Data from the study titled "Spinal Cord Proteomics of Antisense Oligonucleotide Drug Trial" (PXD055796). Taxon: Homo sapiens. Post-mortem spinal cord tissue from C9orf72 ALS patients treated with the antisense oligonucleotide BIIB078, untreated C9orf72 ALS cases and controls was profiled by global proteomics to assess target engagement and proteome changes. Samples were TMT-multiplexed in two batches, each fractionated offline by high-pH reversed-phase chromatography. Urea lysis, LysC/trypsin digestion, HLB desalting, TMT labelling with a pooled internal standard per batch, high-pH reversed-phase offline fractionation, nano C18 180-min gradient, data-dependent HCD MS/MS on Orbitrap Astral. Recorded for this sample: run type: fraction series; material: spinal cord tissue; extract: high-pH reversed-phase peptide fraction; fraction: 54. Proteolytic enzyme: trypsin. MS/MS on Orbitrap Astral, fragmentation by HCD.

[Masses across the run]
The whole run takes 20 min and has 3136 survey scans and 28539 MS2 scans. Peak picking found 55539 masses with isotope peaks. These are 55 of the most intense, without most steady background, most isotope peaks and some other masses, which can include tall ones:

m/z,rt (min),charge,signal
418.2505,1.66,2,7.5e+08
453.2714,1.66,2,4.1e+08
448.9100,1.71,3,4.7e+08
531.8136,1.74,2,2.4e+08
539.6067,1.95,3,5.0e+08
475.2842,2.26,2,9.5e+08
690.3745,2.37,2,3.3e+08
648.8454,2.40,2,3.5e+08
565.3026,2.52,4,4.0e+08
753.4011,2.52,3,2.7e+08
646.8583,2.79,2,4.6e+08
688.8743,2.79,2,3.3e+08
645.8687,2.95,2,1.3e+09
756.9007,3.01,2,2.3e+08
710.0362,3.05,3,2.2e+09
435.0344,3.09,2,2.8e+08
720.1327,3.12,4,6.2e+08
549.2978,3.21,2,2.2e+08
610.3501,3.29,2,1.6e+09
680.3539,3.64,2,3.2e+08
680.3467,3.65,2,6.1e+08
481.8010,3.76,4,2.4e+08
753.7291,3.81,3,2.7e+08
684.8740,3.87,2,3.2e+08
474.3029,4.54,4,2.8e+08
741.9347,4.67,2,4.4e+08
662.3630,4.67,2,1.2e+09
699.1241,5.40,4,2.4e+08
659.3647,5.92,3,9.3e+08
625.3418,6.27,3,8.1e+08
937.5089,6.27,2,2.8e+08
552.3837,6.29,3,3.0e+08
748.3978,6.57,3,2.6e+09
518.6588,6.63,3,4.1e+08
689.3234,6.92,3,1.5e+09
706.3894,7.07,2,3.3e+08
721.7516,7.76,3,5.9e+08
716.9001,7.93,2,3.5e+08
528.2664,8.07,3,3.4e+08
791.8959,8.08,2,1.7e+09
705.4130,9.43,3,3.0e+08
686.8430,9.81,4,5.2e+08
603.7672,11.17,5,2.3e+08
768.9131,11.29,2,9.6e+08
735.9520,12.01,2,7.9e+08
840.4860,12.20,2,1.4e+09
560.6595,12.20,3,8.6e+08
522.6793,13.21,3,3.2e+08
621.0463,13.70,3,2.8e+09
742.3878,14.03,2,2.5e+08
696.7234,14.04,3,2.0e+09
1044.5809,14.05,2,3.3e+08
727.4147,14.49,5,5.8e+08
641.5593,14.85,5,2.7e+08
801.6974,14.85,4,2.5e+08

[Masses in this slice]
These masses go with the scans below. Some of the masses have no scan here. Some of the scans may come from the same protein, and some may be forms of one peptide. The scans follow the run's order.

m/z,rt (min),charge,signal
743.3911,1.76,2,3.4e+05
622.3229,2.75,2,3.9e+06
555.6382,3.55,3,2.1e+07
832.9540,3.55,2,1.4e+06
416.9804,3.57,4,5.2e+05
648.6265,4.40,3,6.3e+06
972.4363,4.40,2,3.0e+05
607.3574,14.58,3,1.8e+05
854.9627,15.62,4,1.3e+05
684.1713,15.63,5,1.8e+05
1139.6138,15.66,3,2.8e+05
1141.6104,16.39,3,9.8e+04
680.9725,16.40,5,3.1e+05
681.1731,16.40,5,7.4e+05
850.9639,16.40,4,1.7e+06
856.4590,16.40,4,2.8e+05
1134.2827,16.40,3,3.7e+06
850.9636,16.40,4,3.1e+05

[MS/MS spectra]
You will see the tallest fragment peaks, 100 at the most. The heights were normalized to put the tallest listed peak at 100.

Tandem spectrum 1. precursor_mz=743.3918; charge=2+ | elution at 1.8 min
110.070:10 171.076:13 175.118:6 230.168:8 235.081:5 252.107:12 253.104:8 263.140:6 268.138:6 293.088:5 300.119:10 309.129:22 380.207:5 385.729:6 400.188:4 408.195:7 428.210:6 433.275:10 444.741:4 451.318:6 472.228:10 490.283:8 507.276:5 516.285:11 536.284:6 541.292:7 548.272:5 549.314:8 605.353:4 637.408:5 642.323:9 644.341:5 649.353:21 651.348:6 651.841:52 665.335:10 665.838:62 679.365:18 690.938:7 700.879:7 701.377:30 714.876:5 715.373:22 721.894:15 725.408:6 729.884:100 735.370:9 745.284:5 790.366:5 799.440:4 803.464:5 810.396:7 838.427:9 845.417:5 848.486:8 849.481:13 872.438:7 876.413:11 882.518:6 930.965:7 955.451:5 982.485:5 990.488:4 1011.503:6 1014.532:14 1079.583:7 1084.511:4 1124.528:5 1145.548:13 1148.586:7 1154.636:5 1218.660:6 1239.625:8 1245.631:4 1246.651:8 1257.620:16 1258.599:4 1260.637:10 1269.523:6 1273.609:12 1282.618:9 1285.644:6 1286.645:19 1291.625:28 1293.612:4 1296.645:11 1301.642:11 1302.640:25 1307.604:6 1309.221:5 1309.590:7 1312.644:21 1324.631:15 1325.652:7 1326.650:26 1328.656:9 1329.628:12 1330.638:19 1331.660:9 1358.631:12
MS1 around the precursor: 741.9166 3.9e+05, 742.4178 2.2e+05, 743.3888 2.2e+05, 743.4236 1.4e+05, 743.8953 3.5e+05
Peak annotations: 451.318 y1; 848.486 y5; 252.107 b2; 309.129 b3; 408.195 b4; 507.276 b5; 735.370 b7; 235.081 b2-NH3; 110.070 imm. H
Interpretation: NHGVVMPDANK[+304.2071]
Probability: 75%
Not ruled out: none
Source protein: Methylmalonate-semialdehyde/malonate-semialdehyde dehydrogenase [acylating], mitochondrial (ALDH6A1, Q02252), if the peptide is right

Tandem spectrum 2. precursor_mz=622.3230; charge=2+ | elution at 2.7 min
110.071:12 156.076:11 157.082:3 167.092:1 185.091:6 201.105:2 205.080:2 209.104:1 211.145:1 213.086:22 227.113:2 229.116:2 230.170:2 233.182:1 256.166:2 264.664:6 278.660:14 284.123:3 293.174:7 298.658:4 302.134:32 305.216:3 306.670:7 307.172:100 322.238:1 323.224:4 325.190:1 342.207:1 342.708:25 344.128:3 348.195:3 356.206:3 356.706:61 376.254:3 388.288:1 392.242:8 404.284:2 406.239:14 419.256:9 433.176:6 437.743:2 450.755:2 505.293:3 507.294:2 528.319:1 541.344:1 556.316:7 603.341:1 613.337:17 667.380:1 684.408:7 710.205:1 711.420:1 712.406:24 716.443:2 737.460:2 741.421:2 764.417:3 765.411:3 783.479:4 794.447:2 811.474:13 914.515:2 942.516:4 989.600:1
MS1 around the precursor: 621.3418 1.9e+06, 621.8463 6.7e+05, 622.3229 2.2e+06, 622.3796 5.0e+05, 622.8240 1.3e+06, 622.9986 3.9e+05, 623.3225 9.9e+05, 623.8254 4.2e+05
Peak annotations: 205.080 y2; 302.134 y3; 433.176 y4; 419.256 b1; 556.316 b2; 613.337 b3; 712.406 b4; 356.706 b4(2+); 811.474 b5; 406.239 b5(2+); 942.516 b6; 284.123 y3-H2O; 348.195 b4-NH3(2+); 794.447 b5-NH3; 528.319 a2; 684.408 a4; 783.479 a5; 914.515 a6; 185.091 int(PD-CO); 213.086 int(PD); 256.166 int(GVV); 344.128 int(MPD); 110.071 imm. H; 305.216 whole tag
Interpretation: [+304.2071]-NHGVVMPDA
Probability: 99%
Not ruled out: none
Source protein: Methylmalonate-semialdehyde/malonate-semialdehyde dehydrogenase [acylating], mitochondrial (ALDH6A1, Q02252)

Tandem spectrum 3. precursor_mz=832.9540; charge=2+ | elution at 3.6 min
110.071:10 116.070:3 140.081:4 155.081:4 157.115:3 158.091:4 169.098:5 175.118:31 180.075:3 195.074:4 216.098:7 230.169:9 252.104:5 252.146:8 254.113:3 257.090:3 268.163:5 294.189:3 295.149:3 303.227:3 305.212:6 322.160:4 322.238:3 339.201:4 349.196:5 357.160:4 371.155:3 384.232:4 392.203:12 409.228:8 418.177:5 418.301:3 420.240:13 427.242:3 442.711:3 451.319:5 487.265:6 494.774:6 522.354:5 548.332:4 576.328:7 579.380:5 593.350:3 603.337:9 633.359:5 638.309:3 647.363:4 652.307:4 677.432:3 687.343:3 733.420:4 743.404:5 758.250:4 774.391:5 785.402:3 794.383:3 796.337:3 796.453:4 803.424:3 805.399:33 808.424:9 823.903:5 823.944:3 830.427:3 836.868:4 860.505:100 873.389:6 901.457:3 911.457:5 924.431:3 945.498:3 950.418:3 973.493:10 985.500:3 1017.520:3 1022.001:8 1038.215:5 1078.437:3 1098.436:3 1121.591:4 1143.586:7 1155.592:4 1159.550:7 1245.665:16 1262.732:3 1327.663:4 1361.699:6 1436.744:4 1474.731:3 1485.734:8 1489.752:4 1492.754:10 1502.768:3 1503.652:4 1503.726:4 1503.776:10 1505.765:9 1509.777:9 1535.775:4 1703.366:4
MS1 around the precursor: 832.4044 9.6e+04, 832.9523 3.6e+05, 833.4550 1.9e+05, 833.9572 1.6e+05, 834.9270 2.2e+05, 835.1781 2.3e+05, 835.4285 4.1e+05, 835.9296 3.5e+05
Peak annotations: 175.118 y1; 409.228 y3; 593.350 y5; 860.505 y8; 1245.665 y13; 420.240 b1; 576.328 b3; 805.399 b6; 973.493 b8; 1143.586 b10; 158.091 y1-NH3; 295.149 y2-NH3; 392.203 y3-NH3; 548.332 a3; 945.498 a8; 823.944 p-H2O(2+); 169.098 int(PA); 268.163 int(PAV); 339.201 int(PAVA); 110.071 imm. H; 305.212 whole tag
Interpretation: [+304.2071]-DGVGGDPAVALPHR
Probability: 99%
Not ruled out: none
Source protein: Protein ERGIC-53 (LMAN1, P49257)

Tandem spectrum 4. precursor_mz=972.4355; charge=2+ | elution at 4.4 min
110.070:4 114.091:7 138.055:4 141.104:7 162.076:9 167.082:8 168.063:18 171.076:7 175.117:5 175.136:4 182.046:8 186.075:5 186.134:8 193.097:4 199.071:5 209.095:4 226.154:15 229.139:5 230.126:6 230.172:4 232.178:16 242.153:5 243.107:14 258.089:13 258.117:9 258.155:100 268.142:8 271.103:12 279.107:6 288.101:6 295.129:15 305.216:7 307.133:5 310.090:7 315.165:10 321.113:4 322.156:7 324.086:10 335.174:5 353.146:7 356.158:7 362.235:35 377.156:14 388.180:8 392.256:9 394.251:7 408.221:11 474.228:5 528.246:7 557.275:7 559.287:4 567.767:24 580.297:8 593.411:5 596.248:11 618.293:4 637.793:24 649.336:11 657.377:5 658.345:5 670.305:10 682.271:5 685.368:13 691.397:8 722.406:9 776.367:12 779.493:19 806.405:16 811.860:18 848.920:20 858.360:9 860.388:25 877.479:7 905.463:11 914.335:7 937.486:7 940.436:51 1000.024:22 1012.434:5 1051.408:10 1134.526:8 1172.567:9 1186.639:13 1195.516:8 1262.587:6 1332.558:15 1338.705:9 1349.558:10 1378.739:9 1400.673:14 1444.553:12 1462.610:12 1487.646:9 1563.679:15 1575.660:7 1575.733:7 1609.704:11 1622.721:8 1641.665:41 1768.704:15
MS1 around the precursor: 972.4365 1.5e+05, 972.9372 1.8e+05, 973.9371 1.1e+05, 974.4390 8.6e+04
Peak annotations: 175.117 y1; 322.156 y2; 362.235 b1; 685.368 b3; 905.463 b5; 1134.526 b7; 567.767 b7(2+); 1622.721 b11; 811.860 b11(2+); 258.155 y2-CH4SO; 860.388 y7-CH4SO; 1332.558 y11-CH4SO; 657.377 a3; 940.436 p-CH4SO(2+); 110.070 imm. H; 305.216 whole tag
Interpretation: [+304.2071]-GWHGYDNELMDM[+15.9949]R
Probability: 90%
Not ruled out: none
Source protein: Glycerophosphocholine cholinephosphodiesterase ENPP6 (ENPP6, Q6UWR7)

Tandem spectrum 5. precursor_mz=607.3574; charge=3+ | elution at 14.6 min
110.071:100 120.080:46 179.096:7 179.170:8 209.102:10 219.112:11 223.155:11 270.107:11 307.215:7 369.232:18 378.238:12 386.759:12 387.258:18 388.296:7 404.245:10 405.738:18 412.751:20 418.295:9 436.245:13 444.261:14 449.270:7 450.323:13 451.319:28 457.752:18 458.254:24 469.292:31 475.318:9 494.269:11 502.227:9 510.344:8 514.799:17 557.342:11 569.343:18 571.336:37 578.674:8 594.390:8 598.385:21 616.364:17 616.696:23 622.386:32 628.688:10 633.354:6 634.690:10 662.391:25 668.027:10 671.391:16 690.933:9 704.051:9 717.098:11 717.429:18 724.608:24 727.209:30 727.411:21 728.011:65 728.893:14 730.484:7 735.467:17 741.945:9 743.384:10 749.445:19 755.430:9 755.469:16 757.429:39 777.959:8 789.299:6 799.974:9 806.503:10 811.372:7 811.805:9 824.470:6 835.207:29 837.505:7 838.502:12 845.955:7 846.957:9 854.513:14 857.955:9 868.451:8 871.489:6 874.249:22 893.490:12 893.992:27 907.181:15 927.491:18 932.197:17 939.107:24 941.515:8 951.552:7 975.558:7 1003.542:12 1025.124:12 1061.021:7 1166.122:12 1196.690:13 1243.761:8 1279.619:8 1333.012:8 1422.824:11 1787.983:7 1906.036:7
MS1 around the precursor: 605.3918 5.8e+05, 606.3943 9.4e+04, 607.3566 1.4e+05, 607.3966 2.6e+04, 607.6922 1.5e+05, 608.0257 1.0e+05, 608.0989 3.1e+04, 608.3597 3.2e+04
Peak annotations: 451.319 y1; 598.385 y2; 405.738 y4(2+); 475.318 b2; 622.386 b3; 735.467 b4; 806.503 b5; 594.390 a3; 120.080 imm. F
Interpretation: [+304.2071]-GIFLAFGPDFK[+304.2071]
Probability: 90%
Not ruled out: none
Source protein: Glycerophosphocholine cholinephosphodiesterase ENPP6 (ENPP6, Q6UWR7)

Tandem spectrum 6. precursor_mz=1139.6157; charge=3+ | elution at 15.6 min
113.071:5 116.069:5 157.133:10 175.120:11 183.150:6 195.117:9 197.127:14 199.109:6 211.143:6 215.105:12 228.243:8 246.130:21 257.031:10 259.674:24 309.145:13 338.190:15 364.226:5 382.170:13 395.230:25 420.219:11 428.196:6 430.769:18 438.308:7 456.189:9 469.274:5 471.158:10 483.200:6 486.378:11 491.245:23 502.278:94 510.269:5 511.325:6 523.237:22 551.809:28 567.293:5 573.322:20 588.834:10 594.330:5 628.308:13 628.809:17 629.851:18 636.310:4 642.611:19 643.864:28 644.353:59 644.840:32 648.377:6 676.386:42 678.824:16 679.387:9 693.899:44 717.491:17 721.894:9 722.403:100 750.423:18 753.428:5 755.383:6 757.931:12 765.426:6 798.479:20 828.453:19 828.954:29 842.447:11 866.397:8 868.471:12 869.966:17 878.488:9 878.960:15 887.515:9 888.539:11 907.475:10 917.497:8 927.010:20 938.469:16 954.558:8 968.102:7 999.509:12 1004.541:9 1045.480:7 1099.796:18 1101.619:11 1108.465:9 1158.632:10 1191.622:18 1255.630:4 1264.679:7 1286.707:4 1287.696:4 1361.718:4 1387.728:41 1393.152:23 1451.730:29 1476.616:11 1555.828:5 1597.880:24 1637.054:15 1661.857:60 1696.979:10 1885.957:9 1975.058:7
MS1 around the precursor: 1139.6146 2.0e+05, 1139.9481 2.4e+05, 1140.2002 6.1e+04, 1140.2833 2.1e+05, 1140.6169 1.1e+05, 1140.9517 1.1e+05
Peak annotations: 175.120 y1; 420.219 y4; 567.293 y5; 1045.480 y9; 523.237 y9(2+); 1255.630 y11; 628.308 y11(2+); 1451.730 y13; 1661.857 y15; 676.386 b3; 395.230 b4(2+); 888.539 b5; 502.278 b6(2+); 551.809 b7(2+); 1287.696 b9; 644.353 b9(2+); 693.899 b10(2+); 722.403 b11(2+); 828.954 b13(2+); 878.488 b14(2+); 927.010 b15(2+); 636.310 y6-H2O; 491.245 y9-CH4SO(2+); 1191.622 y11-CH4SO; 1387.728 y13-CH4SO; 1597.880 y15-CH4SO; 869.966 b14-NH3(2+); 511.325 a2; 648.377 a3; 183.150 int(PI-CO); 197.127 int(VP); 211.143 int(PI); 628.809 y11(2+) iso1
Interpretation: [+304.2071]-YAHLVDVGQVGVNVPIPVPLPM[+15.9949]FSFTGSR
Probability: 99%
Not ruled out: none
Source protein: Methylmalonate-semialdehyde/malonate-semialdehyde dehydrogenase [acylating], mitochondrial (ALDH6A1, Q02252)

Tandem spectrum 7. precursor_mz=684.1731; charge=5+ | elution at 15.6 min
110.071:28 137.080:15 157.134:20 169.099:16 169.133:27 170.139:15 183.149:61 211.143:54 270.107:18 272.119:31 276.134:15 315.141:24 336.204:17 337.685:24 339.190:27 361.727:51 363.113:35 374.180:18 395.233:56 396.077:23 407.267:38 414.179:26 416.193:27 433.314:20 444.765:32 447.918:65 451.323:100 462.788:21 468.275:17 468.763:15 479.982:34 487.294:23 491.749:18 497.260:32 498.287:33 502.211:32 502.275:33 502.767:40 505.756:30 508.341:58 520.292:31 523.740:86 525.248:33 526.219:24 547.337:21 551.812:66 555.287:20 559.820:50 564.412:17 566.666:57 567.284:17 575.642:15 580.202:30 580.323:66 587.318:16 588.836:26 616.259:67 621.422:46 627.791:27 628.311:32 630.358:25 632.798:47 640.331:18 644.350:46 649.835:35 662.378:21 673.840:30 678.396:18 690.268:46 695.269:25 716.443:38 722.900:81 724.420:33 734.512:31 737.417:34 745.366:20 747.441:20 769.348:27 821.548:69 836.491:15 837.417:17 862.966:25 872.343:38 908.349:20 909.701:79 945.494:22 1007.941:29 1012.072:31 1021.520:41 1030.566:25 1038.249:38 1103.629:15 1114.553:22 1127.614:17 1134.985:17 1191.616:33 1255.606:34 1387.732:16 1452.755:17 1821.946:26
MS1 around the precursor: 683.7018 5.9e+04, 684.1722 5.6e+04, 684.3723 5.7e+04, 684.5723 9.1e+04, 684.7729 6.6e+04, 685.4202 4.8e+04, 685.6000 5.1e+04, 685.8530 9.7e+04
The same neutral mass as scan 6, in a different charge state and at about the same time. Recurring here: that scan's b4(2+), b6(2+), b7(2+), b9(2+), y5, y11 and y11(2+).
Peak annotations: 567.284 y5; 1255.606 y11; 628.311 y11(2+); 468.275 b1; 395.233 b4(2+); 444.765 b5(2+); 502.275 b6(2+); 551.812 b7(2+); 580.323 b8(2+); 644.350 b9(2+); 1191.616 y11-CH4SO; 1387.732 y13-CH4SO; 110.071 imm. H
Interpretation: [+304.2071]-YAHLVDVGQVGVNVPIPVPLPM[+15.9949]FSFTGSR
Probability: 90%
Not ruled out: none
Source protein: Methylmalonate-semialdehyde/malonate-semialdehyde dehydrogenase [acylating], mitochondrial (ALDH6A1, Q02252)

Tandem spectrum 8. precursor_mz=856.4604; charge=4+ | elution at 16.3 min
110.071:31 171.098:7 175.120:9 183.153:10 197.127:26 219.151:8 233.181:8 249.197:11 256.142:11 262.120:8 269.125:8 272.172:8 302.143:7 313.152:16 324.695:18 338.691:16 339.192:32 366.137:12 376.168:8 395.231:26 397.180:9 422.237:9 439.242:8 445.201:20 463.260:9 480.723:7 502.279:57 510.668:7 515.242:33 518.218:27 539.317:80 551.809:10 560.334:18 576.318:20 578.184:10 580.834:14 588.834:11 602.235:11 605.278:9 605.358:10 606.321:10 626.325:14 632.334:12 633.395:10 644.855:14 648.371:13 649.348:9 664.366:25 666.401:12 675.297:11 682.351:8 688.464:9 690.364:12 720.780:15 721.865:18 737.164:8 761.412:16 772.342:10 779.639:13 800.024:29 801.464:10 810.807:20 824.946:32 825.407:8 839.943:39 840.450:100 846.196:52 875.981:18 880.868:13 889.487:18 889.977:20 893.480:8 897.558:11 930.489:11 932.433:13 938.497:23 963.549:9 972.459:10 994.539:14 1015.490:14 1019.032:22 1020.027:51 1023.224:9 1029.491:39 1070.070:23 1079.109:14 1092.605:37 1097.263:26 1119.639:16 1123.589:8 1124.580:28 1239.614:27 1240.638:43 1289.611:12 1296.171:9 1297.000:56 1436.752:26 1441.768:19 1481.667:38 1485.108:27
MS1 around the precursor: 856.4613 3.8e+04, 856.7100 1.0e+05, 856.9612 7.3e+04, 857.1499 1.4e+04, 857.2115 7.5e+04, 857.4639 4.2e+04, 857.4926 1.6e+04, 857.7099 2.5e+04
Peak annotations: no ion series assigned
Interpretation: no peptide assigned

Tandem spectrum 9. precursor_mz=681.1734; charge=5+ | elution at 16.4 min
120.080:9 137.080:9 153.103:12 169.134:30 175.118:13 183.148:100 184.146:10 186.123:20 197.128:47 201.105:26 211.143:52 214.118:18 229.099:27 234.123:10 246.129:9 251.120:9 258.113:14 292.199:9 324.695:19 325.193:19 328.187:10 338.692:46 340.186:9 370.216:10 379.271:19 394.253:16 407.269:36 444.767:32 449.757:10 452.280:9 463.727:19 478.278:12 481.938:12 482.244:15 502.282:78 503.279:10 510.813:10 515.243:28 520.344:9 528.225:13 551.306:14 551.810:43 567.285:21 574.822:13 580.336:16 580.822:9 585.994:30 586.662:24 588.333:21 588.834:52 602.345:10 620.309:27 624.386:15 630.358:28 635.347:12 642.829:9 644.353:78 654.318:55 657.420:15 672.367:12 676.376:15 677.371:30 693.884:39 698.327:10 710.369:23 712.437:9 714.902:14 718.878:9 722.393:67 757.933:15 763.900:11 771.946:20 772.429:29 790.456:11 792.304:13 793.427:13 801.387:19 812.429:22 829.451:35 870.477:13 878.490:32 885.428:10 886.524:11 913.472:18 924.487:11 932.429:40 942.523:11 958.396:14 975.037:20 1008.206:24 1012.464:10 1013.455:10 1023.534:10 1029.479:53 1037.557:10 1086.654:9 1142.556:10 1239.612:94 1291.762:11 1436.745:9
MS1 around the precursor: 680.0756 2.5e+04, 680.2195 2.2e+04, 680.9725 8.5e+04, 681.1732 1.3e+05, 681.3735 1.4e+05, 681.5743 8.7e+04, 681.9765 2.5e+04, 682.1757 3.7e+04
Peak annotations: 175.118 y1; 567.285 y5; 654.318 y6; 801.387 y7; 932.429 y8; 1029.479 y9; 515.243 y9(2+); 1142.556 y10; 1239.612 y11; 620.309 y11(2+); 676.376 b3; 338.692 b3(2+); 444.767 b5(2+); 502.282 b6(2+); 551.810 b7(2+); 580.336 b8(2+); 644.353 b9(2+); 693.884 b10(2+); 722.393 b11(2+); 771.946 b12(2+); 878.490 b14(2+); 1012.464 y9-NH3; 635.347 b9-H2O(2+); 975.037 b16-NH3(2+); 677.371 p-H2O(5+); 169.134 int(VP-CO); 183.148 int(PI-CO); 186.123 int(VN-CO); 197.128 int(VP); 201.105 int(PM-CO); 211.143 int(PI); 214.118 int(VN); 229.099 int(PM); 328.187 int(LVD); 120.080 imm. F
Interpretation: [+304.2071]-YAHLVDVGQVGVNVPIPVPLPMFSFTGSR picked at isotope +1
Probability: 98%
Not ruled out: none
Source protein: Methylmalonate-semialdehyde/malonate-semialdehyde dehydrogenase [acylating], mitochondrial (ALDH6A1, Q02252)

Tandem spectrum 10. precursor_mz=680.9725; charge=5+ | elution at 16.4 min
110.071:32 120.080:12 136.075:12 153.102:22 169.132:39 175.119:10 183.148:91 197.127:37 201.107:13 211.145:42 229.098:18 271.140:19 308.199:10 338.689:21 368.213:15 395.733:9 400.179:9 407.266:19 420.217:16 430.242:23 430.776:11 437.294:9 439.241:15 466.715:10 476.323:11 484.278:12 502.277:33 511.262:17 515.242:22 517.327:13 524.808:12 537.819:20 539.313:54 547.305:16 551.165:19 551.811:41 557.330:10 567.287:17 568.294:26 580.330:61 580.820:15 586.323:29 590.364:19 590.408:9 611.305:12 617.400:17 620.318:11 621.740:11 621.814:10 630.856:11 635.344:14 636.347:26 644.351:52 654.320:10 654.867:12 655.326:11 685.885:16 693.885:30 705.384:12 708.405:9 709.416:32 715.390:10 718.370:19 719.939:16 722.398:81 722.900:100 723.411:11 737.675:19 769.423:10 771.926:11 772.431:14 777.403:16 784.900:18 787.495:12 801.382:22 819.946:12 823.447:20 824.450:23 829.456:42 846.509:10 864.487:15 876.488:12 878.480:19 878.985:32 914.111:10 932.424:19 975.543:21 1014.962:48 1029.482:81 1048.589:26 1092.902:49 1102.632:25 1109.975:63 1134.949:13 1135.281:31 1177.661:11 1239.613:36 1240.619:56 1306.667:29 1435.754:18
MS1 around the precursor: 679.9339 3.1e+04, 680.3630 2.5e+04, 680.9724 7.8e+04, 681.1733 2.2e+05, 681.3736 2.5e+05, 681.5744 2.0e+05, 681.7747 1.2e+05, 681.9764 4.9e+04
Relative to scan 6, this peptide measures about 16.00 Da lighter. Recurring here: scan 6's b7(2+), b9(2+), b10(2+), b11(2+), b14(2+), y1, y4 and y5. Moved by the same mass, divided by the ion's charge: that scan's y9 to 1029.482, y9(2+) to 515.242, y11 to 1239.613, y11(2+) to 620.318, y13 to 1435.754.
Peak annotations: 175.119 y1; 420.217 y4; 567.287 y5; 654.320 y6; 801.382 y7; 932.424 y8; 466.715 y8(2+); 1029.482 y9; 515.242 y9(2+); 1239.613 y11; 620.318 y11(2+); 1435.754 y13; 718.370 y13(2+); 823.447 y15(2+); 539.313 b2; 338.689 b3(2+); 502.277 b6(2+); 1102.632 b7; 551.811 b7(2+); 580.330 b8(2+); 644.351 b9(2+); 693.885 b10(2+); 722.398 b11(2+); 771.926 b12(2+); 878.480 b14(2+); 611.305 y11-H2O(2+); 635.344 b9-H2O(2+); 819.946 b13-H2O(2+); 1177.661 b20-H2O(2+); 271.140 int(GVN); 400.179 int(DVGQ); 407.266 int(VPIP); 617.400 int(PIPVPL); 110.071 imm. H; 120.080 imm. F; 136.075 imm. Y; 722.900 b11(2+) iso1; 772.431 b12(2+) iso1; 878.985 b14(2+) iso1
Interpretation: [+304.2071]-YAHLVDVGQVGVNVPIPVPLPMFSFTGSR
Probability: 99%
Not ruled out: none
Source protein: Methylmalonate-semialdehyde/malonate-semialdehyde dehydrogenase [acylating], mitochondrial (ALDH6A1, Q02252)

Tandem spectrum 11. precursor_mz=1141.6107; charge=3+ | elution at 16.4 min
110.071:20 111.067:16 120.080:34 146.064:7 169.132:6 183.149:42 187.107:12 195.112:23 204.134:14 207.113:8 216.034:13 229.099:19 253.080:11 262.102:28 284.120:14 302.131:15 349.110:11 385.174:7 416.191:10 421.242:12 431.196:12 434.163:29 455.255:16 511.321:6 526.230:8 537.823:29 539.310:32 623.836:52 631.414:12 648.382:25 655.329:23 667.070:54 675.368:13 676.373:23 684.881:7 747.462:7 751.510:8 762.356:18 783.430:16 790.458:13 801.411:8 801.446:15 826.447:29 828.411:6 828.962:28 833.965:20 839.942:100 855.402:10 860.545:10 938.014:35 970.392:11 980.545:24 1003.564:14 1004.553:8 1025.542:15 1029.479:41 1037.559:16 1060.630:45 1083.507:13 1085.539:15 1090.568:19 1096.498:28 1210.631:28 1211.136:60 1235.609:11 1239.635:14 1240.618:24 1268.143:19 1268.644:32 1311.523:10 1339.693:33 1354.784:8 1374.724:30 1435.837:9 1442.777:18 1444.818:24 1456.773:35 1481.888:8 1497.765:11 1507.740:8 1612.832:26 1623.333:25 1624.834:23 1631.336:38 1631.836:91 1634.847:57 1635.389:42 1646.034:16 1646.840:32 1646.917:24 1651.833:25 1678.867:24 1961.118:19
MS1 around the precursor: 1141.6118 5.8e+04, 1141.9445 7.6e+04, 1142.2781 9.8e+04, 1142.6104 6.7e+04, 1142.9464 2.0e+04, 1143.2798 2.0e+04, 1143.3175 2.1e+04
Peak annotations: no ion series assigned
Interpretation: not identified

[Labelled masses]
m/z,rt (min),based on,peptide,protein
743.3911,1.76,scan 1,NHGVVMPDANK[+304.2071] (uncertain),"ALDH6A1, if the peptide is right"
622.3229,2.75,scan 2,[+304.2071]-NHGVVMPDA,ALDH6A1
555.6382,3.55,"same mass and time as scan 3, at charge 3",[+304.2071]-DGVGGDPAVALPHR,LMAN1
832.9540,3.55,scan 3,[+304.2071]-DGVGGDPAVALPHR,LMAN1
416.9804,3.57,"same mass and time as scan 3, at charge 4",[+304.2071]-DGVGGDPAVALPHR,LMAN1
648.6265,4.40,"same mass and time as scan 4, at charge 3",[+304.2071]-GWHGYDNELMDM[+15.9949]R,ENPP6
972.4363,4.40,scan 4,[+304.2071]-GWHGYDNELMDM[+15.9949]R,ENPP6
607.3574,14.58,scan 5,[+304.2071]-GIFLAFGPDFK[+304.2071],ENPP6
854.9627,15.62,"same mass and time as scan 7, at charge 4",[+304.2071]-YAHLVDVGQVGVNVPIPVPLPM[+15.9949]FSFTGSR,ALDH6A1
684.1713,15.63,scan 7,[+304.2071]-YAHLVDVGQVGVNVPIPVPLPM[+15.9949]FSFTGSR,ALDH6A1
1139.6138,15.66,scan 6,[+304.2071]-YAHLVDVGQVGVNVPIPVPLPM[+15.9949]FSFTGSR,ALDH6A1
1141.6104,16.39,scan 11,unknown,-
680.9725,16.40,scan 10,[+304.2071]-YAHLVDVGQVGVNVPIPVPLPMFSFTGSR,ALDH6A1
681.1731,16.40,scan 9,[+304.2071]-YAHLVDVGQVGVNVPIPVPLPMFSFTGSR picked at isotope +1,ALDH6A1
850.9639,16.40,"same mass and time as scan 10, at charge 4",[+304.2071]-YAHLVDVGQVGVNVPIPVPLPMFSFTGSR,ALDH6A1
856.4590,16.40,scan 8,unknown,-
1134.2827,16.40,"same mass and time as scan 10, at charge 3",[+304.2071]-YAHLVDVGQVGVNVPIPVPLPMFSFTGSR,ALDH6A1
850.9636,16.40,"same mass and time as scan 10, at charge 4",[+304.2071]-YAHLVDVGQVGVNVPIPVPLPMFSFTGSR,ALDH6A1

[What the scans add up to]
- Scans 2, 6, 7, 9 and 10: 2 peptides of Methylmalonate-semialdehyde/malonate-semialdehyde dehydrogenase [acylating], mitochondrial (ALDH6A1, Q02252). These scans cover residues 288-296 and 460-488 of its 535 residues. Scan 1 may belong here too.
- Scans 4 and 5: 2 peptides of Glycerophosphocholine cholinephosphodiesterase ENPP6 (ENPP6, Q6UWR7). These scans cover residues 352-375 of its 440 residues.